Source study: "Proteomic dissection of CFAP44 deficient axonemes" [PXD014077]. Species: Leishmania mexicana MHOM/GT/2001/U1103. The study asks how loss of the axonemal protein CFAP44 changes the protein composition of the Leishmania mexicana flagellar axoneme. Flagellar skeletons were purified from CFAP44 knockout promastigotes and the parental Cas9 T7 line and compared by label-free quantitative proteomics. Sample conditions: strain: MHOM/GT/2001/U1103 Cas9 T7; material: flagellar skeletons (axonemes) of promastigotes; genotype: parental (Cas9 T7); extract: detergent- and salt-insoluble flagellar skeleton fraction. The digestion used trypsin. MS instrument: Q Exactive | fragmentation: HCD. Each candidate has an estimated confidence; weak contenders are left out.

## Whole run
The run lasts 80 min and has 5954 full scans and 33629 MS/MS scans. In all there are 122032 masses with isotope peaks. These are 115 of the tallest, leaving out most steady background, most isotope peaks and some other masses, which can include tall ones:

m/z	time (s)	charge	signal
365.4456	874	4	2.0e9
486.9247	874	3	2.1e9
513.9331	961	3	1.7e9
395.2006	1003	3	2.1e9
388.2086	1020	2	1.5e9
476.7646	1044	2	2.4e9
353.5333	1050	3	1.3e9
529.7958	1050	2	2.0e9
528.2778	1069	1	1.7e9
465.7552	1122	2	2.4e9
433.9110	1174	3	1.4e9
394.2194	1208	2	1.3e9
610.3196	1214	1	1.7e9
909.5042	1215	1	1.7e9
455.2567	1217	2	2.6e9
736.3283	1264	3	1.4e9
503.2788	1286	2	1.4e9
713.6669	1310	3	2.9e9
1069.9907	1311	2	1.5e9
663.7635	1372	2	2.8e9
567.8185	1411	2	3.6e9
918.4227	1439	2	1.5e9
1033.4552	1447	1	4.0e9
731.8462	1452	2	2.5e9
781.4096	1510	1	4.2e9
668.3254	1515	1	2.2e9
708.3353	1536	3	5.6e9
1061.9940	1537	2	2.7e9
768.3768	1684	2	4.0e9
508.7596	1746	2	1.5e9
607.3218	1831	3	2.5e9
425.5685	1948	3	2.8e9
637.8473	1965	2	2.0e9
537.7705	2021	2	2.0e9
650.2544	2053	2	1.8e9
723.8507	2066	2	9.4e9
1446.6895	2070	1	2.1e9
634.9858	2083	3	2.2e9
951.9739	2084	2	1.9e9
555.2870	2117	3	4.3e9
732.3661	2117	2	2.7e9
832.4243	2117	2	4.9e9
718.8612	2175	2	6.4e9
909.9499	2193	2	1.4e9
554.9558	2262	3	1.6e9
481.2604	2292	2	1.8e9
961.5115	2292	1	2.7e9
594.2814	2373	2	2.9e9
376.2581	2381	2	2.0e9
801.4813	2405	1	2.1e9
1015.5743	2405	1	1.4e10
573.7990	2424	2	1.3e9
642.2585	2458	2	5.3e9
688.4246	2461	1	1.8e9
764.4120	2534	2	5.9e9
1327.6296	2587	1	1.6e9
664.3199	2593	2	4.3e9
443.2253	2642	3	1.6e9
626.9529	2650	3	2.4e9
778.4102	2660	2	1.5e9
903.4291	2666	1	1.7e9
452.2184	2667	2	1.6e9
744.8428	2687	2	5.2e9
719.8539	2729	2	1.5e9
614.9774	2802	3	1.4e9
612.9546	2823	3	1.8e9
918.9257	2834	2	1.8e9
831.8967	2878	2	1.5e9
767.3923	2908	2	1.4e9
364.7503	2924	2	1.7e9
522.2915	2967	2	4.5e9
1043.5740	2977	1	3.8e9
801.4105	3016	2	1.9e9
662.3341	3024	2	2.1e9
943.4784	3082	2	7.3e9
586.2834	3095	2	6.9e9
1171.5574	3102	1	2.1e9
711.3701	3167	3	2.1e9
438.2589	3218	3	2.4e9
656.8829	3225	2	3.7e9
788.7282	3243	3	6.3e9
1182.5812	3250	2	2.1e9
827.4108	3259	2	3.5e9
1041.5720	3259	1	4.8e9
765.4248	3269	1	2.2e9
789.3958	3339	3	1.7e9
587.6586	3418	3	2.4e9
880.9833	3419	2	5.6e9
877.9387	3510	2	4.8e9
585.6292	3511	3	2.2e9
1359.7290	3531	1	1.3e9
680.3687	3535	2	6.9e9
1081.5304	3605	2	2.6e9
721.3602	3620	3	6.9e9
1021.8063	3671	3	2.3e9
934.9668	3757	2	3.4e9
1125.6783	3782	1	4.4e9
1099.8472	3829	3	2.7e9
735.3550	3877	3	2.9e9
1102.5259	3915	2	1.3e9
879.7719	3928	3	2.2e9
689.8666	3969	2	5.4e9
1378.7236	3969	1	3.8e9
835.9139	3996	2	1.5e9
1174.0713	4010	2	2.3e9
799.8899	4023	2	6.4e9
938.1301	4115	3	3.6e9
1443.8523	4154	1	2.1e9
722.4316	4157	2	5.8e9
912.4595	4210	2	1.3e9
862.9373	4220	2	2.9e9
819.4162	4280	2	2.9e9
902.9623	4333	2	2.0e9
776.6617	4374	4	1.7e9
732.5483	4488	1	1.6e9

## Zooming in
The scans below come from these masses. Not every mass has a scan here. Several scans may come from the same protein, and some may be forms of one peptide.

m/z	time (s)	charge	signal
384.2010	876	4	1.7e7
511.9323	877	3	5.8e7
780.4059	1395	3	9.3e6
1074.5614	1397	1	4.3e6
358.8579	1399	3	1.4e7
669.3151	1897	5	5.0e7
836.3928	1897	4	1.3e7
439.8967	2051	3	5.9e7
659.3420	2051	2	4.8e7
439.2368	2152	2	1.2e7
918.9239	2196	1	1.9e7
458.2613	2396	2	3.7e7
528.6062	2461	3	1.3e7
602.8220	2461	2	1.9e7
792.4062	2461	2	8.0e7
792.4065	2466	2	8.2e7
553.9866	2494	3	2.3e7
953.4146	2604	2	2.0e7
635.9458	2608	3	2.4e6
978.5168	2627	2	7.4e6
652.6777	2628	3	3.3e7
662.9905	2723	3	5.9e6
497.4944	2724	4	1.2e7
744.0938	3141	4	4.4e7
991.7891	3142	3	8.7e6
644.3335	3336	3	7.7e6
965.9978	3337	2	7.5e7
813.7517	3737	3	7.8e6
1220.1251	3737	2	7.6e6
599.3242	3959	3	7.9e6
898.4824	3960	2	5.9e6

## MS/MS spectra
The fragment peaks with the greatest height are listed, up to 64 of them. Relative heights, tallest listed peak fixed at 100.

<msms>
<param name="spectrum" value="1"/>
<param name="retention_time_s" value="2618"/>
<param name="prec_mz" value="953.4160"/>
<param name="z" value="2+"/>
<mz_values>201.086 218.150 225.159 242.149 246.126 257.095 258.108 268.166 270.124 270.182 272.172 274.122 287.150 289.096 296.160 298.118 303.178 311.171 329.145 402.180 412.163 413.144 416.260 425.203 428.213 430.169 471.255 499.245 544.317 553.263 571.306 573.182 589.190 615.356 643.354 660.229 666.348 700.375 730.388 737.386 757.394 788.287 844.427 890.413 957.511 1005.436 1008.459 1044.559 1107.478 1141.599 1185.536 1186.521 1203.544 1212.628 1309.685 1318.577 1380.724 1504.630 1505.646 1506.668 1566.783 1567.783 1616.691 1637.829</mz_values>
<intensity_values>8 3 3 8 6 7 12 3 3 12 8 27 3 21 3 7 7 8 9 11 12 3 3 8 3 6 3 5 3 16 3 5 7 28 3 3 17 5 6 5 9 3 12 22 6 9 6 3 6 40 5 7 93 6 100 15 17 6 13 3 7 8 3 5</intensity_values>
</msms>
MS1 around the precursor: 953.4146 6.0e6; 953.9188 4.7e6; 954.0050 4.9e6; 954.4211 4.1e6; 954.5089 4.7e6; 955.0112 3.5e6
Peak annotations:
- y2 +QR, 303.178
- y3 +L, 416.260
- y4 +Q, 544.317
- y5 +A, 615.356
- y6 +D, 730.388
- y7 +C[+57.0215], 890.413
- y8 +D, 1005.436
- y10 +PT, 1203.544
- y11 +D, 1318.577
- y12 +W, 1504.630
- b2 +LC[+57.0215], 274.122
- b3 +Q, 402.180
- y10-H2O, 1185.536
- y10-NH3, 1186.521
- a2, 246.126
- DAQL internal, 428.213
- QWD internal, 430.169
- PTDC[+57.0215]D internal, 589.190
- PTDC[+57.0215]DA internal, 660.229
Sequence: LC[+57.0215]QWDPTDC[+57.0215]DAQLQR
How sure: 99%
Lower-ranked matches: none close
Source protein: Flagellar attachment zone protein 1 conserved domain-containing protein (LMXM_21_1240, E9AVA8)

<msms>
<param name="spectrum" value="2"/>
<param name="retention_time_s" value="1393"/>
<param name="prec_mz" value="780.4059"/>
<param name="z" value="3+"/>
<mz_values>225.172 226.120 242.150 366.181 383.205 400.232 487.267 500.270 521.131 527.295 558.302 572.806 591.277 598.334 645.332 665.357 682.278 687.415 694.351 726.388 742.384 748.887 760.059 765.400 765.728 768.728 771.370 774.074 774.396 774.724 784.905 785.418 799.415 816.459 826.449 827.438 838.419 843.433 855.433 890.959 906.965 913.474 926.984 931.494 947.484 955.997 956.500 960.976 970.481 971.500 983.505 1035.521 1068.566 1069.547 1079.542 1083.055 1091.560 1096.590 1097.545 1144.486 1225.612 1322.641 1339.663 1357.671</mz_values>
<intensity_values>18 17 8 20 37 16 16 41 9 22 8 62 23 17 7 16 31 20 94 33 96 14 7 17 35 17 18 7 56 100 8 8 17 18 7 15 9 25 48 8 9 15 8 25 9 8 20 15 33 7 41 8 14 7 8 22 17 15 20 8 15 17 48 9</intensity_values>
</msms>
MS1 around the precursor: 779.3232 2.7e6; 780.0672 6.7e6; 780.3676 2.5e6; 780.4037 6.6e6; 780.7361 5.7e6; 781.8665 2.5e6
Peak annotations:
- y3 +PQR, 400.232
- y4 +S, 487.267
- y5 +A, 558.302
- y6 +S, 645.332
- y7 +P, 742.384
- y8 +T, 843.433
- y9++ +R, 500.270
- y19++, 1091.560
- b4, 527.295
- b5 +A, 598.334
- b6 +Q, 726.388
- b7 +E, 855.433
- b8 +Q, 983.505
- b9 +L, 1096.590
- b11 +QD, 1339.663
- b15++, 890.959
- y3-NH3, 383.205
- y10-NH3, 1097.545
- y11-NH3, 1225.612
- b7-NH3, 838.419
- b9-NH3, 1079.542
- b11-NH3, 1322.641
- b17-H2O++, 960.976
- a7, 827.438
- parent-H2O+++, 774.074
- parent-NH3+++, 774.396
- PQ internal, 226.120
- LQ internal, 242.150
- parent-NH3+++ isotope, 774.724
Sequence: RLQEAQEQLQDRTPSASPQR with an M+1 precursor
How sure: 98%
Lower-ranked matches: none close
Source protein: Flagellar attachment zone protein 1 conserved domain-containing protein (LMXM_21_1240, E9AVA8)

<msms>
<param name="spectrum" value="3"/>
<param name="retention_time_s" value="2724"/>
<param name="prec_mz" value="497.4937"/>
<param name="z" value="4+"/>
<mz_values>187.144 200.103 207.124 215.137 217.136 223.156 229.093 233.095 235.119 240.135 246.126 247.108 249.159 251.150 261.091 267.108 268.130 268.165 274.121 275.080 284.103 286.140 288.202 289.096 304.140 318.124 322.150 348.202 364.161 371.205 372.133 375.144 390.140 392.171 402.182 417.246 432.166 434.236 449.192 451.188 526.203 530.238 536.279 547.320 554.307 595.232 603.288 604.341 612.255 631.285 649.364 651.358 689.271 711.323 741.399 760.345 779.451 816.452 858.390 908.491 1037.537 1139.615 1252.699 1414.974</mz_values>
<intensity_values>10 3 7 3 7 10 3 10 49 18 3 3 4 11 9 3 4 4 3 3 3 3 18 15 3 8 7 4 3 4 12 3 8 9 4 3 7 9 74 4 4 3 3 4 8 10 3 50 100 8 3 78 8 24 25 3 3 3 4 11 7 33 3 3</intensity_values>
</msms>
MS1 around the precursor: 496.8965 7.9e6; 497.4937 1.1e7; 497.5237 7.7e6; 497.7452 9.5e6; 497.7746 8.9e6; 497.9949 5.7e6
Peak annotations:
- y2 +LR, 288.202
- y3 +E, 417.246
- y4 +H, 554.307
- y5 +P, 651.358
- y6 +K, 779.451
- y7 +E, 908.491
- y8 +E, 1037.537
- b3 +GGN, 229.093
- b5-NH3, 526.203
- b6-NH3, 689.271
Sequence: GGNWQYIMEEKPHELR
How sure: 99%
Lower-ranked matches: none close
Source protein: Flagellar attachment zone protein 1 conserved domain-containing protein (LMXM_21_1240, E9AVA8)

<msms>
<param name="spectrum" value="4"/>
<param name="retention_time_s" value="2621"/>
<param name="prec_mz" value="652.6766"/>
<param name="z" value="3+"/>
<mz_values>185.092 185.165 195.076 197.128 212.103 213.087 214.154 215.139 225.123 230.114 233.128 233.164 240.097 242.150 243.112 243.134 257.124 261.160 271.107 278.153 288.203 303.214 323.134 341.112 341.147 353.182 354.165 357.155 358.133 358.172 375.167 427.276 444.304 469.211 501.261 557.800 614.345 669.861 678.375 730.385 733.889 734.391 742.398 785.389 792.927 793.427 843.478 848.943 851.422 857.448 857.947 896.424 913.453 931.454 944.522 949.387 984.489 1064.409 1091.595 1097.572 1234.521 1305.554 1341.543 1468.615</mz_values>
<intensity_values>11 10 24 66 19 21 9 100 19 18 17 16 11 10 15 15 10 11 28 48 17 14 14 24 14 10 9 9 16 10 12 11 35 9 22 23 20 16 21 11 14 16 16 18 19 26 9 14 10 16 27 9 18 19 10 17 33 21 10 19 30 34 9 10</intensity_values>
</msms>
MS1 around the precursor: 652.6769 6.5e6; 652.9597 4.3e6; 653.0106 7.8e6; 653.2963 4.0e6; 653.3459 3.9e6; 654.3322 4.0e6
Peak annotations:
- y2 +LR, 288.203
- y3 +R, 444.304
- y8++, 501.261
- y9++ +L, 557.800
- y10++ +L, 614.345
- y11++ +Q, 678.375
- y12++ +Q, 742.398
- y13++ +T, 792.927
- y14++ +E, 857.448
- b2 +EI, 243.134
- y3-NH3, 427.276
- y6-NH3, 785.389
- y7-NH3, 913.453
- y8-NH3, 984.489
- y9-NH3, 1097.572
- y11-NH3++, 669.861
- y12-NH3++, 733.889
- y14-NH3++, 848.943
- b2-H2O, 225.123
- b3-H2O, 354.165
- a2, 215.139
- TQQ internal, 358.172
- y12-NH3++ isotope, 734.391
- y13++ isotope, 793.427
- y14++ isotope, 857.947
Sequence: EIETQQLLAQENDRLR
How sure: 99%
Lower-ranked matches: none close
Source protein: Flagellar attachment zone protein 1 conserved domain-containing protein (LMXM_21_1240, E9AVA8)

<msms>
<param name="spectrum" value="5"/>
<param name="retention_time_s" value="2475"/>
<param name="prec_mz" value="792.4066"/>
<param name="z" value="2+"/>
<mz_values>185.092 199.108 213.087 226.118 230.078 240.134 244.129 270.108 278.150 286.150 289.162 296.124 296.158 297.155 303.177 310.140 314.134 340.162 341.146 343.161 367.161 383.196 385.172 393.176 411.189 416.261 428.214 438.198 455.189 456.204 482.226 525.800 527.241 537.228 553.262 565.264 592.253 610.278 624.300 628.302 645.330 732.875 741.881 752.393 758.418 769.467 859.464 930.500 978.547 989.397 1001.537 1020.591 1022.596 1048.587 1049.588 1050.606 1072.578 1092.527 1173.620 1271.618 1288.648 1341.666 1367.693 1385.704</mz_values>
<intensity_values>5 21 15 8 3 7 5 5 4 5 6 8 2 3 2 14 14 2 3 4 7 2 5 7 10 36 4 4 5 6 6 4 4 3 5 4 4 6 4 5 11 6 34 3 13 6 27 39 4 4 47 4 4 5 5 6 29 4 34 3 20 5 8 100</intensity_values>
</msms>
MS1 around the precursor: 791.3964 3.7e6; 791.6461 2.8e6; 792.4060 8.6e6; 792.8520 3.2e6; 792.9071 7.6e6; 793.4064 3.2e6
Peak annotations:
- y2 +QR, 303.177
- y3 +L, 416.261
- y5 +ND, 645.330
- y6 +I, 758.418
- y7 +T, 859.464
- y8 +A, 930.500
- y9 +A, 1001.537
- y10 +A, 1072.578
- y11 +T, 1173.620
- y12 +D, 1288.648
- y13 +P, 1385.704
- y14++ +P, 741.881
- b2 +TP, 199.108
- b3 +P, 296.158
- b4 +D, 411.189
- y2-NH3, 286.150
- y5-NH3, 628.302
- y12-NH3, 1271.618
- y13-H2O, 1367.693
- y14-H2O++, 732.875
- b3-H2O, 278.150
- b4-H2O, 393.176
- b6-H2O, 565.264
- PD-CO internal, 185.092
- PD internal, 213.087
- TAA-H2O internal, 226.118
- ND internal, 230.078
- TAA internal, 244.129
- PDT-H2O internal, 296.124
- PPD internal, 310.140
- PDT internal, 314.134
- IND internal, 343.161
- PDTA internal, 385.172
- PPDTA internal, 482.226
- PPDTAA internal, 553.262
Sequence: TPPDTAAATINDLQR
How sure: 99%
Lower-ranked matches: none close
Source protein: Flagellar attachment zone protein 1 conserved domain-containing protein (LMXM_21_1240, E9AVA8)

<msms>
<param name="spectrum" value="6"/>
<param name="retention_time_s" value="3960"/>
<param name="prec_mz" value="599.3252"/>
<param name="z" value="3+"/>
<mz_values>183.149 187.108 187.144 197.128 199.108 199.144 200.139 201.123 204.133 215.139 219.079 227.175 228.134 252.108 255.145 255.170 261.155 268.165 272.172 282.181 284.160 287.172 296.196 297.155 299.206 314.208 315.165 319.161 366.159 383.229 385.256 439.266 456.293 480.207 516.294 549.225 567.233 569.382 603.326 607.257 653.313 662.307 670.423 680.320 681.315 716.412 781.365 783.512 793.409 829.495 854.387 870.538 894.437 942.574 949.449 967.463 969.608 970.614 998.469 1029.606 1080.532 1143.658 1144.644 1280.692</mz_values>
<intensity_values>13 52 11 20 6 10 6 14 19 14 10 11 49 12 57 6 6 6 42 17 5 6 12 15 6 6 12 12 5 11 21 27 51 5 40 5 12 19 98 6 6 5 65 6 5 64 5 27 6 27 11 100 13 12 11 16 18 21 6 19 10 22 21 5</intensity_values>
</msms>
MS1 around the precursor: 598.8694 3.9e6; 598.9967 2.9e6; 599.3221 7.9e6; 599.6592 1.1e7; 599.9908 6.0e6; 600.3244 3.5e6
Peak annotations:
- y2 +PR, 272.172
- y3 +I, 385.256
- y4 +M, 516.294
- y5 +S, 603.326
- y6 +L, 716.412
- y7 +L, 829.495
- y8 +L, 942.574
- y9 +S, 1029.606
- y10 +N, 1143.658
- b2 +SV, 187.108
- b6, 653.313
- b8 +NS, 854.387
- b9 +L, 967.463
- b10 +L, 1080.532
- b12 +LS, 1280.692
- y2-NH3, 255.145
- b9-H2O, 949.449
- TP internal, 199.108
- VT internal, 201.123
- SM internal, 219.079
- LL internal, 227.175
- HN internal, 252.108
- SLL-H2O internal, 296.196
- NSL-H2O internal, 297.155
- SLL internal, 314.208
- NSL internal, 315.165
- PMH internal, 366.159
- PMHNS internal, 567.233
- PMHNSL internal, 680.320
Sequence: SVTPMHNSLLLSMIPR
How sure: 99%
Lower-ranked matches: none close
Source protein: Flagellar attachment zone protein 1 conserved domain-containing protein (LMXM_21_1240, E9AVA8)
Probable second peptide in the scan: GGIVSLTLPLAR, charge 2, m/z 598.87; its peaks: b3 228.134, y4 456.293, y6 670.423, y7 783.512, y8 870.538, y9 969.608

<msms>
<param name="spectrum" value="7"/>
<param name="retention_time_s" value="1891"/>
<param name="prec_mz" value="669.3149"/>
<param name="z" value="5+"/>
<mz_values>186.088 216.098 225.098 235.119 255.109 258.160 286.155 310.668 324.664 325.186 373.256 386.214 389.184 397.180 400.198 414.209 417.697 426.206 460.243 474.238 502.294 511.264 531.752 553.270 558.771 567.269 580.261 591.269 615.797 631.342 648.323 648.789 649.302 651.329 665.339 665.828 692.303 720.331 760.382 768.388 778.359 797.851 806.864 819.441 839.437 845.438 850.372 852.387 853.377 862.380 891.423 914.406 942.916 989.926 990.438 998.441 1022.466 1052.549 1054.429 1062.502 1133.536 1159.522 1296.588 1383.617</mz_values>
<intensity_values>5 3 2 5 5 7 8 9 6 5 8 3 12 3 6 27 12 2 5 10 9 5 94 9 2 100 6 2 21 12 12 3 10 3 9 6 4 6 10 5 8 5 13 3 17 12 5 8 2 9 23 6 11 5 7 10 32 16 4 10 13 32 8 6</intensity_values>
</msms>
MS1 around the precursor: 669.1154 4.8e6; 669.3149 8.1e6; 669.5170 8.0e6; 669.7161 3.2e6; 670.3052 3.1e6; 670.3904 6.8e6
Peak annotations:
- y3 +VVR, 373.256
- y4 +E, 502.294
- y5 +E, 631.342
- y6 +E, 760.382
- y7 +M, 891.423
- y8 +M, 1022.466
- y9 +H, 1159.522
- y9++, 580.261
- y10 +H, 1296.588
- y10++, 648.789
- y11 +S, 1383.617
- y11++, 692.303
- y13++ +TA, 778.359
- y14++ +G, 806.864
- y16++ +SQ, 914.406
- y17++ +G, 942.916
- b4, 414.209
- b5 +P, 511.264
- b6 +H, 648.323
- b6++, 324.664
- b7++ +E, 389.184
- b8++ +G, 417.697
- b9++ +L, 474.238
- b10 +D, 1062.502
- b10++, 531.752
- b11 +A, 1133.536
- b11++, 567.269
- b12++ +P, 615.797
- b13++ +V, 665.339
- b28+++, 990.438
- y14-H2O++, 797.851
- y15-NH3++, 862.380
- y18-NH3++, 998.441
- b4-NH3, 397.180
- a4, 386.214
- QG internal, 186.088
- SQ internal, 216.098
- SH internal, 225.098
- PH internal, 235.119
- PVQ internal, 325.186
Sequence: RAGEPHEGLDAPVQGSQGTASHHMMEEEVVR with an M+1 precursor
How sure: 98%
Lower-ranked matches: none close
Source protein: Flagellar attachment zone protein 1 conserved domain-containing protein (LMXM_21_1240, E9AVA8)

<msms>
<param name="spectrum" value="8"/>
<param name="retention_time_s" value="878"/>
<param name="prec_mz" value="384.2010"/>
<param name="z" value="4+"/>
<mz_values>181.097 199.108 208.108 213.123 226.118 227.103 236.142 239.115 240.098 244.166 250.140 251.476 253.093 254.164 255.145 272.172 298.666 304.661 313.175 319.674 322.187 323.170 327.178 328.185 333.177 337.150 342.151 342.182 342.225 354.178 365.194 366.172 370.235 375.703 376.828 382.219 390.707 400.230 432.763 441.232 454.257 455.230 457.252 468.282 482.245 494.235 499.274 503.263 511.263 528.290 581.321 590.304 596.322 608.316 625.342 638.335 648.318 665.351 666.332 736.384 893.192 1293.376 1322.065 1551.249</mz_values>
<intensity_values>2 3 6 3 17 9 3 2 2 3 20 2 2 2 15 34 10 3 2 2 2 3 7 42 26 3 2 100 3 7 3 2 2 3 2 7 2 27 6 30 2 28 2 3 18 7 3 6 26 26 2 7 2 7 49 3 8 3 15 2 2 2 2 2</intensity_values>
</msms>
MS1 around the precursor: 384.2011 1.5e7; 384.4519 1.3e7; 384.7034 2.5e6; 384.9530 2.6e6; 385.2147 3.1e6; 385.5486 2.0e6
Peak annotations:
- y2 +PR, 272.172
- y3 +Q, 400.230
- y4 +Q, 528.290
- y5 +P, 625.342
- y5++, 313.175
- b3 +RRG, 370.235
- b4 +E, 499.274
- b4++, 250.140
- b5 +P, 596.322
- b5++, 298.666
- b6++ +S, 342.182
- b7++ +P, 390.707
- b8++ +E, 455.230
- y2-H2O, 254.164
- y2-NH3, 255.145
- y3-H2O, 382.219
- y4-NH3, 511.263
- y5-NH3, 608.316
- y5-NH3++, 304.661
- b4-NH3, 482.245
- b6-H2O, 665.351
- b6-NH3, 666.332
- b6-H2O++, 333.177
- EP-CO internal, 199.108
- PQ internal, 226.118
- EP internal, 227.103
- PQQ internal, 354.178
Sequence: RRGEPSPEPQQPR
How sure: 99%
Lower-ranked matches: none close
Source protein: Flagellar attachment zone protein 1 conserved domain-containing protein (LMXM_21_1240, E9AVA8)

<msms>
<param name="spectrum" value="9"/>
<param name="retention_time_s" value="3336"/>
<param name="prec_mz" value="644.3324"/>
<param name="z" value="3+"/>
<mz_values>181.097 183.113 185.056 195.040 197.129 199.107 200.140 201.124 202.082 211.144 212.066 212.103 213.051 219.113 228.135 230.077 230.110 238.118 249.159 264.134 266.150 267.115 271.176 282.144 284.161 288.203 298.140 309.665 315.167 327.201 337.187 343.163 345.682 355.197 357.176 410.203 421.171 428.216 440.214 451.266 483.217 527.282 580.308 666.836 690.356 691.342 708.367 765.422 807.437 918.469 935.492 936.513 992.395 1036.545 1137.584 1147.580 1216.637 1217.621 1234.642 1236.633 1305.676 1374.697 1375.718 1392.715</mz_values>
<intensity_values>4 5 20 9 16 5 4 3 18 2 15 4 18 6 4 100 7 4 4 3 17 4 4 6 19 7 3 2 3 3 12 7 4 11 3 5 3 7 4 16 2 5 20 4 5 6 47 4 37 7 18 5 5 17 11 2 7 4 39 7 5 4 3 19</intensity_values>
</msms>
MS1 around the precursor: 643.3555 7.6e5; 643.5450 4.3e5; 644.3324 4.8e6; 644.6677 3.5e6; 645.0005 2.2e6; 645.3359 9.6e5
Peak annotations:
- y2 +IR, 288.203
- y3 +Y, 451.266
- y4 +E, 580.308
- y5 +Q, 708.367
- y6 +V, 807.437
- y7 +Q, 935.492
- y8 +T, 1036.545
- y9 +T, 1137.584
- y10 +P, 1234.642
- y11 +A, 1305.676
- y12 +S, 1392.715
- b2 +DN, 230.077
- b3 +L, 343.163
- b4 +P, 440.214
- y2-NH3, 271.176
- y4-NH3++, 282.144
- y5-H2O, 690.356
- y5-NH3, 691.342
- y5-H2O++, 345.682
- y7-NH3, 918.469
- y10-H2O, 1216.637
- y10-NH3, 1217.621
- y12-H2O, 1374.697
- b2-H2O, 212.066
- b2-NH3, 213.051
- a2, 202.082
- a3, 315.167
- PT-H2O internal, 181.097
- PV internal, 197.129
- PT internal, 199.107
- NL-CO internal, 200.140
- LP internal, 211.144
- NL internal, 228.135
- PVS-H2O internal, 266.150
- PVS internal, 284.161
- PVSA internal, 355.197
- VQE internal, 357.176
- QEY internal, 421.171
- PTTQ internal, 428.216
- PTTQV internal, 527.282
Sequence: DNLPVSAPTTQVQEYIR
How sure: 99%
Lower-ranked matches: none close
Source protein: Flagellar attachment zone protein 1 conserved domain-containing protein (LMXM_21_1240, E9AVA8)

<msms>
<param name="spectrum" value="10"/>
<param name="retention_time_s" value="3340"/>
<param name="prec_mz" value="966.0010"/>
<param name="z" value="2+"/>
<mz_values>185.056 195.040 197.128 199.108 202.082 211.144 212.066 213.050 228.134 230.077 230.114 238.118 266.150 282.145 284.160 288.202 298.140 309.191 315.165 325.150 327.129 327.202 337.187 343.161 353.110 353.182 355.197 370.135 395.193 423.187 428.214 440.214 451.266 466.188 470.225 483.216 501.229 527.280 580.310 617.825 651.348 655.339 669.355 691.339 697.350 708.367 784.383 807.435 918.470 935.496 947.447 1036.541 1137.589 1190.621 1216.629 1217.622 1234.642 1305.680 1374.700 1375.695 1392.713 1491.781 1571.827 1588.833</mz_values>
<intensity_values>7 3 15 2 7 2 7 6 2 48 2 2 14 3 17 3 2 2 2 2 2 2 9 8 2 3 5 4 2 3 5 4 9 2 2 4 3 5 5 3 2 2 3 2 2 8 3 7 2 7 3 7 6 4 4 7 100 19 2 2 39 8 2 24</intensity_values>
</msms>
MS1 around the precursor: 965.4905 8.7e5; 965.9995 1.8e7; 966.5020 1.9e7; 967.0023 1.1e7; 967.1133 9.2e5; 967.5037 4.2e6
The same neutral mass as scan 9, at another charge and at about the same time. The peaks in common include that scan's y5, y6, y7, y8, y9, y10, y11 and y12.
Peak annotations:
- y2 +IR, 288.202
- y3 +Y, 451.266
- y4 +E, 580.310
- y5 +Q, 708.367
- y6 +V, 807.435
- y7 +Q, 935.496
- y8 +T, 1036.541
- y9 +T, 1137.589
- y10 +P, 1234.642
- y10++, 617.825
- y11 +A, 1305.680
- y12 +S, 1392.713
- y13 +V, 1491.781
- y14 +P, 1588.833
- b2 +DN, 230.077
- b3 +L, 343.161
- b4 +P, 440.214
- b7 +VSA, 697.350
- y5-NH3, 691.339
- y7-NH3, 918.470
- y10-H2O, 1216.629
- y10-NH3, 1217.622
- y12-H2O, 1374.700
- y12-NH3, 1375.695
- b2-H2O, 212.066
- b2-NH3, 213.050
- b3-H2O, 325.150
- b4-NH3, 423.187
- a2, 202.082
- a3, 315.165
- a7, 669.355
- PV internal, 197.128
- PT internal, 199.108
- LP internal, 211.144
- NL internal, 228.134
- TQ internal, 230.114
- PVS-H2O internal, 266.150
- PVS internal, 284.160
- PVSA internal, 355.197
- PTTQ internal, 428.214
- PTTQV internal, 527.280
- PTTQVQ internal, 655.339
Sequence: DNLPVSAPTTQVQEYIR
How sure: 99%
Lower-ranked matches: none close
Source protein: Flagellar attachment zone protein 1 conserved domain-containing protein (LMXM_21_1240, E9AVA8)

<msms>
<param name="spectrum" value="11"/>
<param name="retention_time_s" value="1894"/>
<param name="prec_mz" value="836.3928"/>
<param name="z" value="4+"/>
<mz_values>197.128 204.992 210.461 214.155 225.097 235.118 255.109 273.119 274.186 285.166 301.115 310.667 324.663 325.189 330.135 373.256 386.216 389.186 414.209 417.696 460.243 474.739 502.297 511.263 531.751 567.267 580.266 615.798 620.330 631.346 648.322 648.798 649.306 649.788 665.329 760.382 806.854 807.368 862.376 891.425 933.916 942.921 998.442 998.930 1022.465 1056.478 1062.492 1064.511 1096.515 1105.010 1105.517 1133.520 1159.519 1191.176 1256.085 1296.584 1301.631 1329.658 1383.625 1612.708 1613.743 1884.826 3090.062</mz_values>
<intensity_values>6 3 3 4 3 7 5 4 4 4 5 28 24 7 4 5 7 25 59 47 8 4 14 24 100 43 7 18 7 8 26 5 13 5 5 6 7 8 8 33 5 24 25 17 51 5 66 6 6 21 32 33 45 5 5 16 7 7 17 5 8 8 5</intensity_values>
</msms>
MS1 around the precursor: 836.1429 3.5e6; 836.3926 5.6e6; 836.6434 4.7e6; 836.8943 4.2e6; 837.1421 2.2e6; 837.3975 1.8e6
Peak annotations:
- y2 +VR, 274.186
- y3 +V, 373.256
- y4 +E, 502.297
- y5 +E, 631.346
- y6 +E, 760.382
- y7 +M, 891.425
- y8 +M, 1022.465
- y9 +H, 1159.519
- y9++, 580.266
- y10 +H, 1296.584
- y10++, 648.798
- y11 +S, 1383.625
- y14 +GTA, 1612.708
- y14++, 806.854
- y17 +GSQ, 1884.826
- y17++, 942.921
- y19++ +VQ, 1056.478
- y20++ +P, 1105.010
- b3 +RAG, 285.166
- b4 +E, 414.209
- b5 +P, 511.263
- b6 +H, 648.322
- b6++, 324.663
- b7++ +E, 389.186
- b8++ +G, 417.696
- b10 +LD, 1062.492
- b10++, 531.751
- b11 +A, 1133.520
- b11++, 567.267
- b12++ +P, 615.798
- b13 +V, 1329.658
- b13++, 665.329
- y15-NH3++, 862.376
- y17-H2O++, 933.916
- y18-NH3++, 998.442
- a4, 386.216
- a6, 620.330
- PV internal, 197.128
- SH internal, 225.097
- PH internal, 235.118
- QGS-H2O internal, 255.109
- QGS internal, 273.119
- PVQ internal, 325.189
- y20++ isotope, 1105.517
Sequence: RAGEPHEGLDAPVQGSQGTASHHMMEEEVVR with an M+1 precursor
How sure: 99%
Lower-ranked matches: none close
Source protein: Flagellar attachment zone protein 1 conserved domain-containing protein (LMXM_21_1240, E9AVA8)

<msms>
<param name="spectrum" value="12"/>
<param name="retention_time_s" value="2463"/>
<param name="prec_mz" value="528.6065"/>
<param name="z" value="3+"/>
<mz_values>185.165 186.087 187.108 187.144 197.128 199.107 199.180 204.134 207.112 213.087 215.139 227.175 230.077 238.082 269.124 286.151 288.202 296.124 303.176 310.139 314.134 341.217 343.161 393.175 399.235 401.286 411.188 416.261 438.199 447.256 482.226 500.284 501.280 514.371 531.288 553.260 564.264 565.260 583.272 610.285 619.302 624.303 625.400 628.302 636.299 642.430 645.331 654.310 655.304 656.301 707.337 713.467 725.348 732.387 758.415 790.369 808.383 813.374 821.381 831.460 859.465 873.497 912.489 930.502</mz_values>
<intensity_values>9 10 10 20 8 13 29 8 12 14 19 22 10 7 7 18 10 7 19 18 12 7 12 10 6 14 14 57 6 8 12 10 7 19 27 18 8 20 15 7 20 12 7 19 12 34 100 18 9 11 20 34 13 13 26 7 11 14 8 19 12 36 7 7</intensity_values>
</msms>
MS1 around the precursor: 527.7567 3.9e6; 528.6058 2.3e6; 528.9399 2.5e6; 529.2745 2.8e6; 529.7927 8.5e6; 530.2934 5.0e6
The same neutral mass as scan 5, in a different charge state and at about the same time. Recurring here: that scan's b2, b4, y2, y3, y5, y6, y7 and y8.
Peak annotations:
- y2 +QR, 303.176
- y3 +L, 416.261
- y4 +D, 531.288
- y5 +N, 645.331
- y6 +I, 758.415
- y7 +T, 859.465
- y8 +A, 930.502
- b2 +TP, 199.107
- b4 +PD, 411.188
- b6 +TA, 583.272
- b7 +A, 654.310
- b8 +A, 725.348
- y2-NH3, 286.151
- y3-NH3, 399.235
- y5-NH3, 628.302
- y8-H2O, 912.489
- b4-H2O, 393.175
- b6-H2O, 565.260
- b7-H2O, 636.299
- b8-H2O, 707.337
- b9-H2O, 808.383
- TI-CO internal, 187.144
- TI-H2O internal, 197.128
- PD internal, 213.087
- TI internal, 215.139
- ND internal, 230.077
- PDT-H2O internal, 296.124
- PPD internal, 310.139
- PDT internal, 314.134
- IND internal, 343.161
- PPDTA internal, 482.226
- PPDTAA internal, 553.260
Sequence: TPPDTAAATINDLQR
How sure: 99%
Lower-ranked matches: none close
Source protein: Flagellar attachment zone protein 1 conserved domain-containing protein (LMXM_21_1240, E9AVA8)

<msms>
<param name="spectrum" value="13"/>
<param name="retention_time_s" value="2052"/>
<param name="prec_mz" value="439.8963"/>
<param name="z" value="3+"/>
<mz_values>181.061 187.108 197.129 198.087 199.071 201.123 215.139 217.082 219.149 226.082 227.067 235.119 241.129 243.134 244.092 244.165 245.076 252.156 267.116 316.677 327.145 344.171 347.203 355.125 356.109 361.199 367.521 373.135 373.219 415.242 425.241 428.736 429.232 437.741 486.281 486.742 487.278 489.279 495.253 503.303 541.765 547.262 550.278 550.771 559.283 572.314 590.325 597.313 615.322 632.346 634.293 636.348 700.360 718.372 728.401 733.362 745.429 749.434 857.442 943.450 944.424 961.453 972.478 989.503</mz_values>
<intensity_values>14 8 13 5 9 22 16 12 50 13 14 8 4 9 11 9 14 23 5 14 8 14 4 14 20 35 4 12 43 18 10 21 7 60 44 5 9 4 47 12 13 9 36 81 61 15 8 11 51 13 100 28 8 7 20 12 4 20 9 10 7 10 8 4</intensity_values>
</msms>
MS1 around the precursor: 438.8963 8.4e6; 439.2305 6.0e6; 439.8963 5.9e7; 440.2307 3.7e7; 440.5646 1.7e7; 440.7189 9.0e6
Peak annotations:
- y4, 503.303
- y4++, 252.156
- y5 +E, 632.346
- y5++, 316.677
- y6 +L, 745.429
- y6++, 373.219
- y7++ +E, 437.741
- y8 +D, 989.503
- y8++, 495.253
- y9++ +Q, 559.283
- b2 +SL, 201.123
- y3-NH3, 415.242
- y4-NH3, 486.281
- y5-NH3, 615.322
- y6-NH3, 728.401
- y7-NH3, 857.442
- y7-H2O++, 428.736
- y8-NH3, 972.478
- y8-NH3++, 486.742
- y9-H2O++, 550.278
- y9-NH3++, 550.771
- EL-CO internal, 215.139
- DE-CO internal, 217.082
- DE-H2O internal, 227.067
- EL internal, 243.134
- QD internal, 244.092
- DE internal, 245.076
- QDE-H2O internal, 355.125
- QDE internal, 373.135
Sequence: SLQDELEATRR
How sure: 99%
Lower-ranked matches: none close
Source protein: Flagellar attachment zone protein 1 conserved domain-containing protein (LMXM_21_1240, E9AVA8)

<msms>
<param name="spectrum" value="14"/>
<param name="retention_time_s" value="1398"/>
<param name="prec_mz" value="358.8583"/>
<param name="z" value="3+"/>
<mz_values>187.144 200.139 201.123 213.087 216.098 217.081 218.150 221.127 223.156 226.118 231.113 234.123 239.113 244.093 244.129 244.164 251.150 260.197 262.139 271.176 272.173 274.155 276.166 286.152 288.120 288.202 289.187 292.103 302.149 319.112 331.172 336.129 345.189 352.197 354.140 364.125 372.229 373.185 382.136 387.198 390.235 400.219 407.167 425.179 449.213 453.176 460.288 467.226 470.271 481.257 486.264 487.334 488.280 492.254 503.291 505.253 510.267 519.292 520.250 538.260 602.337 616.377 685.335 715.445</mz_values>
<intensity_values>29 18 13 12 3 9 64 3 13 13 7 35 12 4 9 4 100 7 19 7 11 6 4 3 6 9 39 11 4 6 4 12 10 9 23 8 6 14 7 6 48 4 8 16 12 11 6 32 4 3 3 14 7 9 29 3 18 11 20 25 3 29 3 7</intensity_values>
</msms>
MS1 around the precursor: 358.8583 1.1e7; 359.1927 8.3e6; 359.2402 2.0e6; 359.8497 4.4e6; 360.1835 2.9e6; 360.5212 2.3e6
Peak annotations:
- y2 +AK, 218.150
- y3 +A, 289.187
- y4 +T, 390.235
- b2 +LH, 251.150
- b3 +T, 352.197
- b4 +D, 467.226
- b5 +A, 538.260
- b6 +F, 685.335
- y2-H2O, 200.139
- y2-NH3, 201.123
- y3-H2O, 271.176
- y5-H2O, 519.292
- b4-H2O, 449.213
- b5-H2O, 520.250
- a2, 223.156
- a5, 510.267
- TD internal, 217.081
- TAA-H2O internal, 226.118
- HT internal, 239.113
- TAA internal, 244.129
- TDA internal, 288.120
- HTD-H2O internal, 336.129
- HTD internal, 354.140
- HTDA internal, 425.179
Sequence: LHTDAFTAAK
How sure: 99%
Lower-ranked matches: none close
Source protein: Flagellar attachment zone protein 1 conserved domain-containing protein (LMXM_21_1240, E9AVA8)

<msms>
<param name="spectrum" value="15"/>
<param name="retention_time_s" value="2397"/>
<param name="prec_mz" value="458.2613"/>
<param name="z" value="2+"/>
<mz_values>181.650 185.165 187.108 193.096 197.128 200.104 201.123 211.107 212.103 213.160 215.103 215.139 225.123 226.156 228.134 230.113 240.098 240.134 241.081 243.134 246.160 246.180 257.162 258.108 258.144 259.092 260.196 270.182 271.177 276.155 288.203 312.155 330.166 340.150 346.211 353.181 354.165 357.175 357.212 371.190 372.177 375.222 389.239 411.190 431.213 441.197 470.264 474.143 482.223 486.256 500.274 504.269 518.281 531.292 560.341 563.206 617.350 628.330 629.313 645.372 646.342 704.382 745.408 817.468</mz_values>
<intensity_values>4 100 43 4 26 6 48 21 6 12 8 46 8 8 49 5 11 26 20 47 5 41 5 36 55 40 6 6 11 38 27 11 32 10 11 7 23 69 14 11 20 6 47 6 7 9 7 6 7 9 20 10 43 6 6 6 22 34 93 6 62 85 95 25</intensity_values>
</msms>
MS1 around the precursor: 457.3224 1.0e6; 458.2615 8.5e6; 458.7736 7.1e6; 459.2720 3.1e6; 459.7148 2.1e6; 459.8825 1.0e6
Peak annotations:
- y2 +EK, 276.155
- y3 +L, 389.239
- y4 +E, 518.281
- y5 +Q, 646.342
- y6 +V, 745.408
- b3 +GLV, 270.182
- y2-H2O, 258.144
- y4-H2O, 500.274
- y5-H2O, 628.330
- y5-NH3, 629.313
- QEL-H2O internal, 353.181
- ELE-H2O internal, 354.165
- VQE internal, 357.175
- QEL internal, 371.190
- ELE internal, 372.177
- LVQE internal, 470.264
Sequence: GLVQELEK
How sure: 99%
Lower-ranked matches: none close
Source protein: Flagellar attachment zone protein 1 conserved domain-containing protein (LMXM_21_1240, E9AVA8)

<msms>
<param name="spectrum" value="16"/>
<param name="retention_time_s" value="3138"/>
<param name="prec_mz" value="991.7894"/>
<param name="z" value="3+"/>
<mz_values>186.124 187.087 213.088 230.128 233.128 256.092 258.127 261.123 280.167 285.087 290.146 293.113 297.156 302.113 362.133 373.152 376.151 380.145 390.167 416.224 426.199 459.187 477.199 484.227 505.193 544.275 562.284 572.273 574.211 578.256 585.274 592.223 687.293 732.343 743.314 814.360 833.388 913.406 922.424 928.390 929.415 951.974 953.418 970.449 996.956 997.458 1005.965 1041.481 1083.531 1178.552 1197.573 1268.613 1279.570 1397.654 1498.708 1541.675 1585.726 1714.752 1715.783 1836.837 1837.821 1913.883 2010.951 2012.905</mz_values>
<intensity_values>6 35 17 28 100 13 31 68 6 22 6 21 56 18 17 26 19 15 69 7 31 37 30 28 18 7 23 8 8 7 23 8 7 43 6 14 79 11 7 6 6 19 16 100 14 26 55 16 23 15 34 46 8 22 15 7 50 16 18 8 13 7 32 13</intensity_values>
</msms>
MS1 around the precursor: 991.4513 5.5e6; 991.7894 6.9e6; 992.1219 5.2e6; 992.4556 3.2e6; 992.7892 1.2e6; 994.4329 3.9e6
Peak annotations:
- y2 +DR, 290.146
- y4 +GH, 484.227
- y5 +T, 585.274
- y6 +F, 732.343
- y7 +T, 833.388
- y8 +H, 970.449
- y9 +I, 1083.531
- y10 +N, 1197.573
- y11 +A, 1268.613
- y12 +E, 1397.654
- y13 +T, 1498.708
- y14 +S, 1585.726
- y17 +AQE, 1913.883
- y18 +P, 2010.951
- y18++, 1005.965
- b2 +AW, 258.127
- b3 +D, 373.152
- y8-NH3, 953.418
- y16-NH3++, 913.406
- y18-H2O++, 996.956
- y18-NH3++, 997.458
- b9-H2O, 1041.481
- a2, 230.128
- DP internal, 213.088
- PY-CO internal, 233.128
- PY internal, 261.123
- YE internal, 293.113
- PAQ internal, 297.156
- WD internal, 302.113
- YES-H2O internal, 362.133
- DPY internal, 376.151
- YES internal, 380.145
- PYE internal, 390.167
- PAQE internal, 426.199
- PYES internal, 477.199
- DPYE internal, 505.193
Sequence: AWDPYESLPAQESTEANIHTFTGHDR with an M+1 precursor
How sure: 99%
Lower-ranked matches: none close
Source protein: Flagellar attachment zone protein 1 conserved domain-containing protein (LMXM_21_1240, E9AVA8)

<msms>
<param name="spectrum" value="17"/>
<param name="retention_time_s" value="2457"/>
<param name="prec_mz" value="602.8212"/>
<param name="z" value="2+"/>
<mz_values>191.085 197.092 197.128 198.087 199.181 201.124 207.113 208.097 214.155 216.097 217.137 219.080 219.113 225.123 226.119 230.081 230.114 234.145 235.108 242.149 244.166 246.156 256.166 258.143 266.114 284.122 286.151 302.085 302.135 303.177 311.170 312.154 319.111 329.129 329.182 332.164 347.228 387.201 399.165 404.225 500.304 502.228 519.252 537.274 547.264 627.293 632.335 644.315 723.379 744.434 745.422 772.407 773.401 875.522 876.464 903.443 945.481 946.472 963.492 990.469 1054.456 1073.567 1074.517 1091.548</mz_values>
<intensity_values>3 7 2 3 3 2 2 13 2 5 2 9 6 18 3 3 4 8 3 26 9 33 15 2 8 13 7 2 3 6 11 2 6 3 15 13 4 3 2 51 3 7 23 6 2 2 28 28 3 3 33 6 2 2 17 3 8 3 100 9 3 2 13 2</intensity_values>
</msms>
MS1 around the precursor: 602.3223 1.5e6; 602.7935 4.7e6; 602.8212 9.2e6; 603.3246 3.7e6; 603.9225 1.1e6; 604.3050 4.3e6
Peak annotations:
- y2 +QR, 303.177
- y3 +T, 404.225
- y4 +D, 519.252
- y5 +I, 632.335
- y6 +L, 745.422
- y7 +M, 876.464
- y8 +S, 963.492
- y9 +Q, 1091.548
- b2 +LQ, 242.149
- b3 +S, 329.182
- y2-NH3, 286.151
- y3-NH3, 387.201
- y4-NH3, 502.228
- y8-H2O, 945.481
- y8-NH3, 946.472
- y9-NH3, 1074.517
- y9-H2O++, 537.274
- b2-NH3, 225.123
- b3-H2O, 311.170
- b3-NH3, 312.154
- a2, 214.155
- SM-CO internal, 191.085
- QS-H2O internal, 198.087
- QS internal, 216.097
- SM internal, 219.080
- TQ internal, 230.114
- SML internal, 332.164
Sequence: LQSMLIDTQR
How sure: 99%
Lower-ranked matches: none close
Source protein: Flagellar attachment zone protein 1 conserved domain-containing protein (LMXM_21_1240, E9AVA8)

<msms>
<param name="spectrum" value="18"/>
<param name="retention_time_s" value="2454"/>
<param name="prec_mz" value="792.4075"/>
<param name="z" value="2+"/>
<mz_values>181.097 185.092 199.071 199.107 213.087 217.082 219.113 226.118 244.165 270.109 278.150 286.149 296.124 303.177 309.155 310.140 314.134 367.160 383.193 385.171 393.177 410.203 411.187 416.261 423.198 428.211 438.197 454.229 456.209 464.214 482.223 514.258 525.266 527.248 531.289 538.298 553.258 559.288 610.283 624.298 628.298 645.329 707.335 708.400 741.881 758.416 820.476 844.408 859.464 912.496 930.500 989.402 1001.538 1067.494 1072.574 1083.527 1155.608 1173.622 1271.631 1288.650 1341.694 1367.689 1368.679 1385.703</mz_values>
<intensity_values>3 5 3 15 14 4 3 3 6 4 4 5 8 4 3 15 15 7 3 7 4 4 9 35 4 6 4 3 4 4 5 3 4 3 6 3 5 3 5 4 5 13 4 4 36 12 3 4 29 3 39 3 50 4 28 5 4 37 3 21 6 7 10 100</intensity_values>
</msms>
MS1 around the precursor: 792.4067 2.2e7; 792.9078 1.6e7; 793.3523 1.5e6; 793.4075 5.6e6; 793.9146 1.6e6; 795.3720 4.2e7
The same precursor as scan 5 and at about the same time. Shared peaks include scan 5's y7, y8, y9, y10, y11, y12, y13 and y14++.
Peak annotations:
- y2 +QR, 303.177
- y3 +L, 416.261
- y4 +D, 531.289
- y5 +N, 645.329
- y6 +I, 758.416
- y7 +T, 859.464
- y8 +A, 930.500
- y9 +A, 1001.538
- y10 +A, 1072.574
- y11 +T, 1173.622
- y12 +D, 1288.650
- y13 +P, 1385.703
- y14++ +P, 741.881
- b2 +TP, 199.107
- b4 +PD, 411.187
- y2-NH3, 286.149
- y4-NH3, 514.258
- y8-H2O, 912.496
- y11-H2O, 1155.608
- y12-NH3, 1271.631
- y13-H2O, 1367.689
- y13-NH3, 1368.679
- b2-H2O, 181.097
- b3-H2O, 278.150
- b4-H2O, 393.177
- b8-H2O, 707.335
- a4, 383.193
- PD-CO internal, 185.092
- DT-H2O internal, 199.071
- PD internal, 213.087
- DT internal, 217.082
- PDT-H2O internal, 296.124
- PPD internal, 310.140
- PDT internal, 314.134
- PDTA internal, 385.171
- PDTAA internal, 456.209
- PPDTA internal, 482.223
- PDTAAA internal, 527.248
- PPDTAA internal, 553.258
Sequence: TPPDTAAATINDLQR
How sure: 99%
Lower-ranked matches: none close
Source protein: Flagellar attachment zone protein 1 conserved domain-containing protein (LMXM_21_1240, E9AVA8)

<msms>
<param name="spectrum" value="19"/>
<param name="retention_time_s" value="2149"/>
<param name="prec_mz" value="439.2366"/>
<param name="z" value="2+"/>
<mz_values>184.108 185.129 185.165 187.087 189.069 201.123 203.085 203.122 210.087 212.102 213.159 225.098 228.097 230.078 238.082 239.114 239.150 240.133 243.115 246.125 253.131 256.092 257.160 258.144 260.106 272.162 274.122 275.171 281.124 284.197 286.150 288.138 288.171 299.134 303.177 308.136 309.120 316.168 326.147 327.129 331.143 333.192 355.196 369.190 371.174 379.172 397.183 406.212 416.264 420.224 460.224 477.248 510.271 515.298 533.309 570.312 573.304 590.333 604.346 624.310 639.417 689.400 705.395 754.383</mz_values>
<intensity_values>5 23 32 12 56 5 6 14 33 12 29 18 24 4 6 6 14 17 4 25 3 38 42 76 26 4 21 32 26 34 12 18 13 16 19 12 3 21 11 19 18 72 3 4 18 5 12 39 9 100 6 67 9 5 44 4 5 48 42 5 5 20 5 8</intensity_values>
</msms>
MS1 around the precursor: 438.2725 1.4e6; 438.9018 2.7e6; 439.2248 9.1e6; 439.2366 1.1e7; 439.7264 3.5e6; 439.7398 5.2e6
Peak annotations:
- y2 +QK, 275.171
- y3 +M, 406.212
- y4 +A, 477.248
- y5 +L, 590.333
- y6 +V, 689.400
- b2 +GM, 189.069
- b3 +V, 288.138
- y2-H2O, 257.160
- y2-NH3, 258.144
- y4-NH3, 460.224
- y5-NH3, 573.304
- VLA internal, 284.197
- LAM internal, 316.168
- AMQ internal, 331.143
Sequence: GMVLAMQK
How sure: 99%
Lower-ranked matches: none close
Source protein: Flagellar attachment zone protein 1 conserved domain-containing protein (LMXM_21_1240, E9AVA8)
Probable second peptide in the scan: DGTAISWK, charge 2, m/z 439.22; its peaks: y2 333.192, y3 420.224, y4 533.309, y5 604.346, y6 705.395

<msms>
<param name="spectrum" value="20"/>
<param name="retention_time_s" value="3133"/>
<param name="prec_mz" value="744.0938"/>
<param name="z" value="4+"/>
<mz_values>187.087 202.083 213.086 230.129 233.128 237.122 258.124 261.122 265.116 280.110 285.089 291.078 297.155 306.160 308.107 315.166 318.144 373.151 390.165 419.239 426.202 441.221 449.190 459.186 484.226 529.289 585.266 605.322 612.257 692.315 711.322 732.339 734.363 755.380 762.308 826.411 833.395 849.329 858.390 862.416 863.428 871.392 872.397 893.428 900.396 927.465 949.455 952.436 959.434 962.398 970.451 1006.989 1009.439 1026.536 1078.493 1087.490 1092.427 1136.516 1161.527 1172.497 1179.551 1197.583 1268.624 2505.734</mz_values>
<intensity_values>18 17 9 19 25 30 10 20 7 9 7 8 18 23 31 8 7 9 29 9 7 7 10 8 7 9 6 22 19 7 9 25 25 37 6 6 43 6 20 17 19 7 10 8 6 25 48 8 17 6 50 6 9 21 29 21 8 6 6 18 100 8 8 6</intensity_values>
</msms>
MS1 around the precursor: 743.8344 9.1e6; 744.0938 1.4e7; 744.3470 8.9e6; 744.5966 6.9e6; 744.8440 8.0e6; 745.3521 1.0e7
Peak annotations:
- y4, 484.226
- y5 +T, 585.266
- y6 +F, 732.339
- y7 +T, 833.395
- y8 +H, 970.451
- y10 +NI, 1197.583
- y11 +A, 1268.624
- b2 +AW, 258.124
- b3 +D, 373.151
- b6 +PYE, 762.308
- b7 +S, 849.329
- y8-H2O, 952.436
- y10-H2O, 1179.551
- y21-H2O++, 1161.527
- a2, 230.129
- PAQ internal, 297.155
- PYE internal, 390.165
Sequence: AWDPYESLPAQESTEANIHTFTGHDR with an M+1 precursor
How sure: 90%
Lower-ranked matches: none close
Source protein: Flagellar attachment zone protein 1 conserved domain-containing protein (LMXM_21_1240, E9AVA8)

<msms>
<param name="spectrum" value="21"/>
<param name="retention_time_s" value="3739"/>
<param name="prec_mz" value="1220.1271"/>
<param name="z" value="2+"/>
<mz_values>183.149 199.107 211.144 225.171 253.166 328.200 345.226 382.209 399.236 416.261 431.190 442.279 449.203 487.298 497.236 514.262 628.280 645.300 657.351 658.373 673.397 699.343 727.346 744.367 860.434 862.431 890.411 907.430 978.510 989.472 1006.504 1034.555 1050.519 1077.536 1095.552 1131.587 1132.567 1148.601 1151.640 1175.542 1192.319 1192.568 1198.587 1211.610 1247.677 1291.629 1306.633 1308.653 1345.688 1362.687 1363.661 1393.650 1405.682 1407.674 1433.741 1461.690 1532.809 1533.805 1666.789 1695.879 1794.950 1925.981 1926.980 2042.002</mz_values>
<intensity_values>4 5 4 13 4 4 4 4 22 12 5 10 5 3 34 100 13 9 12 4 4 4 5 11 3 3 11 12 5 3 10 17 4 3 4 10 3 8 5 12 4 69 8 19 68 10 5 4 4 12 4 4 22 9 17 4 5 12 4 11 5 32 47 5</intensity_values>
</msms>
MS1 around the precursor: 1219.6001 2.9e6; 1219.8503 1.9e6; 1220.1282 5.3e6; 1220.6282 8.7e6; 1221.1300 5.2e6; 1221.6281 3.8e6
Peak annotations:
- y3 +AVR, 345.226
- y4 +A, 416.261
- y5 +A, 487.298
- y7 +SV, 673.397
- y10 +PTY, 1034.555
- y11 +N, 1148.601
- y12 +V, 1247.677
- y13 +D, 1362.687
- y14 +A, 1433.741
- y15 +V, 1532.809
- y16 +Y, 1695.879
- y17 +V, 1794.950
- y18 +M, 1925.981
- b3 +RLE, 399.236
- b4 +D, 514.262
- b5 +M, 645.300
- b6 +V, 744.367
- b7 +Y, 907.430
- b8 +V, 1006.504
- b9 +A, 1077.536
- b10 +D, 1192.568
- b11 +V, 1291.629
- b12 +N, 1405.682
- y3-NH3, 328.200
- y11-NH3, 1131.587
- y13-NH3, 1345.688
- b2-NH3, 253.166
- b3-NH3, 382.209
- b4-NH3, 497.236
- b5-NH3, 628.280
- b6-NH3, 727.346
- b7-NH3, 890.411
- b8-NH3, 989.472
- b10-NH3, 1175.542
- a8, 978.510
- parent-NH3++, 1211.610
- PT internal, 199.107
- YVAD internal, 449.203
- y18 isotope, 1926.980
Sequence: RLEDMVYVADVNPTYSVAAAVR
How sure: 99%
Lower-ranked matches: none close
Source protein: Flagellar attachment zone protein 1 conserved domain-containing protein (LMXM_21_1240, E9AVA8)

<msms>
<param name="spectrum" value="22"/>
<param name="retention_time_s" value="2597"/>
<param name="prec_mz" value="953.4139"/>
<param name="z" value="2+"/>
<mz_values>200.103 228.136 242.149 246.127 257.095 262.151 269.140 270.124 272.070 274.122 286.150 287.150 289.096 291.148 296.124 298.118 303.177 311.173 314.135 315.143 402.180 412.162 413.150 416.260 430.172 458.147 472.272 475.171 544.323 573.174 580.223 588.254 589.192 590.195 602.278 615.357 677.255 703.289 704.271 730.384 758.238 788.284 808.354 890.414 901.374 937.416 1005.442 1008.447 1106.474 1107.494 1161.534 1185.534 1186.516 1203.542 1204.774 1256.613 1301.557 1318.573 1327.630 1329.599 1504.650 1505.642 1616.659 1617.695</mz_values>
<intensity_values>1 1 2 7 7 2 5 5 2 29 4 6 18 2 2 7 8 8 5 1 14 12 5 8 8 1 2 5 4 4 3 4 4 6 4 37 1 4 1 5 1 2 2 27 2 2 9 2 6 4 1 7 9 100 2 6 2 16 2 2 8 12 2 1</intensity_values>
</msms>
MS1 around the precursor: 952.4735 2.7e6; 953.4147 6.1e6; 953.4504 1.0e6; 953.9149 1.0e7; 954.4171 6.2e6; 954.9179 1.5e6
The same precursor as scan 1 and at about the same time. Shared peaks include scan 1's y4, y5, y6, y7, y8, y10, y11 and y12.
Peak annotations:
- y2 +QR, 303.177
- y3 +L, 416.260
- y4 +Q, 544.323
- y5 +A, 615.357
- y6 +D, 730.384
- y7 +C[+57.0215], 890.414
- y8 +D, 1005.442
- y10 +PT, 1203.542
- y10++, 602.278
- y11 +D, 1318.573
- y12 +W, 1504.650
- b2 +LC[+57.0215], 274.122
- b3 +Q, 402.180
- b4 +W, 588.254
- b5 +D, 703.289
- y2-NH3, 286.150
- y10-H2O, 1185.534
- y10-NH3, 1186.516
- y11-NH3, 1301.557
- a2, 246.127
- AQ internal, 200.103
- QL internal, 242.149
- QW-CO internal, 287.150
- C[+57.0215]Q internal, 289.096
- DPT-H2O internal, 296.124
- DPT internal, 314.135
- QW internal, 315.143
- QWD internal, 430.172
- PTDC[+57.0215]D internal, 589.192
- y12 isotope, 1505.642
Sequence: LC[+57.0215]QWDPTDC[+57.0215]DAQLQR
How sure: 99%
Lower-ranked matches: none close
Source protein: Flagellar attachment zone protein 1 conserved domain-containing protein (LMXM_21_1240, E9AVA8)

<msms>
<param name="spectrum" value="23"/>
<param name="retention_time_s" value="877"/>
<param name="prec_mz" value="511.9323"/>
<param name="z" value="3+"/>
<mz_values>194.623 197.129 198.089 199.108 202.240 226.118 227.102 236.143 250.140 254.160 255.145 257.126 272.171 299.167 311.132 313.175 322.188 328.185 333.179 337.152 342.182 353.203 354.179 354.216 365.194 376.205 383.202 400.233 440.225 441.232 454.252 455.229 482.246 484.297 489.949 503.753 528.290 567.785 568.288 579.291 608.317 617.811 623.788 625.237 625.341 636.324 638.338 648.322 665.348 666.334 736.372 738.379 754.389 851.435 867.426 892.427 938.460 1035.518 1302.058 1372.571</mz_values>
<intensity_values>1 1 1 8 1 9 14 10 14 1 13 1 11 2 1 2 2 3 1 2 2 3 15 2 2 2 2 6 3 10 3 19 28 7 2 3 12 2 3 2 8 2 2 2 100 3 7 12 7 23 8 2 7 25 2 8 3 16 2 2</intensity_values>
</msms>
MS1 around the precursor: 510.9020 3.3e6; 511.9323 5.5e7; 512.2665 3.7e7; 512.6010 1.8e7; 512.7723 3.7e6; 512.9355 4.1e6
The same neutral mass as scan 8, in a different charge state and at about the same time. The peaks in common include scan 8's b4++, b6++, b8++, y2, y3, y4, y5 and y5++.
Peak annotations:
- y2 +PR, 272.171
- y3 +Q, 400.233
- y4 +Q, 528.290
- y5 +P, 625.341
- y5++, 313.175
- y6 +E, 754.389
- y7 +P, 851.435
- y8 +S, 938.460
- y9 +P, 1035.518
- b4++, 250.140
- b6++ +PS, 342.182
- b8++ +PE, 455.229
- b9++ +P, 503.753
- b10++ +Q, 567.785
- y2-H2O, 254.160
- y2-NH3, 255.145
- y3-NH3, 383.202
- y5-NH3, 608.317
- y6-H2O, 736.372
- b3-NH3, 353.203
- b4-NH3, 482.246
- b5-NH3, 579.291
- b6-H2O, 665.348
- b6-NH3, 666.334
- b6-H2O++, 333.179
- b8-NH3, 892.427
- EP-CO internal, 199.108
- PQ internal, 226.118
- EP internal, 227.102
- QQ internal, 257.126
- PQQ internal, 354.179
- RGEP internal, 440.225
- b10++ isotope, 568.288
Sequence: RRGEPSPEPQQPR
How sure: 99%
Lower-ranked matches: none close
Source protein: Flagellar attachment zone protein 1 conserved domain-containing protein (LMXM_21_1240, E9AVA8)

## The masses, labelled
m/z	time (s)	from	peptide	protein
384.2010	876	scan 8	RRGEPSPEPQQPR	Flagellar attachment zone protein 1 conserved domain-containing protein (E9AVA8)
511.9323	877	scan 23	RRGEPSPEPQQPR	Flagellar attachment zone protein 1 conserved domain-containing protein (E9AVA8)
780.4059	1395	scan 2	RLQEAQEQLQDRTPSASPQR with an M+1 precursor	Flagellar attachment zone protein 1 conserved domain-containing protein (E9AVA8)
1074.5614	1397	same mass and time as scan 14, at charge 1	LHTDAFTAAK	Flagellar attachment zone protein 1 conserved domain-containing protein (E9AVA8)
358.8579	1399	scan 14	LHTDAFTAAK	Flagellar attachment zone protein 1 conserved domain-containing protein (E9AVA8)
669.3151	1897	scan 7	RAGEPHEGLDAPVQGSQGTASHHMMEEEVVR with an M+1 precursor	Flagellar attachment zone protein 1 conserved domain-containing protein (E9AVA8)
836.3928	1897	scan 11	RAGEPHEGLDAPVQGSQGTASHHMMEEEVVR with an M+1 precursor	Flagellar attachment zone protein 1 conserved domain-containing protein (E9AVA8)
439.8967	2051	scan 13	SLQDELEATRR	Flagellar attachment zone protein 1 conserved domain-containing protein (E9AVA8)
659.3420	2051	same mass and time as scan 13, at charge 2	SLQDELEATRR	Flagellar attachment zone protein 1 conserved domain-containing protein (E9AVA8)
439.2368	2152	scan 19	GMVLAMQK	Flagellar attachment zone protein 1 conserved domain-containing protein (E9AVA8)
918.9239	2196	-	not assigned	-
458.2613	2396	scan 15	GLVQELEK	Flagellar attachment zone protein 1 conserved domain-containing protein (E9AVA8)
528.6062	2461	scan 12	TPPDTAAATINDLQR	Flagellar attachment zone protein 1 conserved domain-containing protein (E9AVA8)
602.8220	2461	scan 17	LQSMLIDTQR	Flagellar attachment zone protein 1 conserved domain-containing protein (E9AVA8)
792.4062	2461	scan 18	TPPDTAAATINDLQR	Flagellar attachment zone protein 1 conserved domain-containing protein (E9AVA8)
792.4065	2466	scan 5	TPPDTAAATINDLQR	Flagellar attachment zone protein 1 conserved domain-containing protein (E9AVA8)
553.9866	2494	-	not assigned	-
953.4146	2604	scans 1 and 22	LC[+57.0215]QWDPTDC[+57.0215]DAQLQR	Flagellar attachment zone protein 1 conserved domain-containing protein (E9AVA8)
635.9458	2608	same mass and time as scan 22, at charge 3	LC[+57.0215]QWDPTDC[+57.0215]DAQLQR	Flagellar attachment zone protein 1 conserved domain-containing protein (E9AVA8)
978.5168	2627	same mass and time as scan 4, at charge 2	EIETQQLLAQENDRLR	Flagellar attachment zone protein 1 conserved domain-containing protein (E9AVA8)
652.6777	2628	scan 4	EIETQQLLAQENDRLR	Flagellar attachment zone protein 1 conserved domain-containing protein (E9AVA8)
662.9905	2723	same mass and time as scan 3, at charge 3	GGNWQYIMEEKPHELR	Flagellar attachment zone protein 1 conserved domain-containing protein (E9AVA8)
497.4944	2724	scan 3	GGNWQYIMEEKPHELR	Flagellar attachment zone protein 1 conserved domain-containing protein (E9AVA8)
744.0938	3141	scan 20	AWDPYESLPAQESTEANIHTFTGHDR with an M+1 precursor	Flagellar attachment zone protein 1 conserved domain-containing protein (E9AVA8)
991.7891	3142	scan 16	AWDPYESLPAQESTEANIHTFTGHDR with an M+1 precursor	Flagellar attachment zone protein 1 conserved domain-containing protein (E9AVA8)
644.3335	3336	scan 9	DNLPVSAPTTQVQEYIR	Flagellar attachment zone protein 1 conserved domain-containing protein (E9AVA8)
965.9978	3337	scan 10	DNLPVSAPTTQVQEYIR	Flagellar attachment zone protein 1 conserved domain-containing protein (E9AVA8)
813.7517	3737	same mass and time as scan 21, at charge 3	RLEDMVYVADVNPTYSVAAAVR	Flagellar attachment zone protein 1 conserved domain-containing protein (E9AVA8)
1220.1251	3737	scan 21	RLEDMVYVADVNPTYSVAAAVR	Flagellar attachment zone protein 1 conserved domain-containing protein (E9AVA8)
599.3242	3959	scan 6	SVTPMHNSLLLSMIPR	Flagellar attachment zone protein 1 conserved domain-containing protein (E9AVA8)
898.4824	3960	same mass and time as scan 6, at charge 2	SVTPMHNSLLLSMIPR	Flagellar attachment zone protein 1 conserved domain-containing protein (E9AVA8)

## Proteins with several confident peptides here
- Scans 1, 2, 3, 4, 5, 6, 7, 8, 9, 10, 11, 12, 13, 14, 15, 16, 17, 18, 19, 20, 21, 22 and 23: 16 peptides of Flagellar attachment zone protein 1 conserved domain-containing protein (LMXM_21_1240, E9AVA8). These scans cover residues 31-46, 70-91, 193-207, 241-266, 356-363, 461-488, 504-568, 685-700, 760-784, 793-805 and 870-889 of its 1262 residues.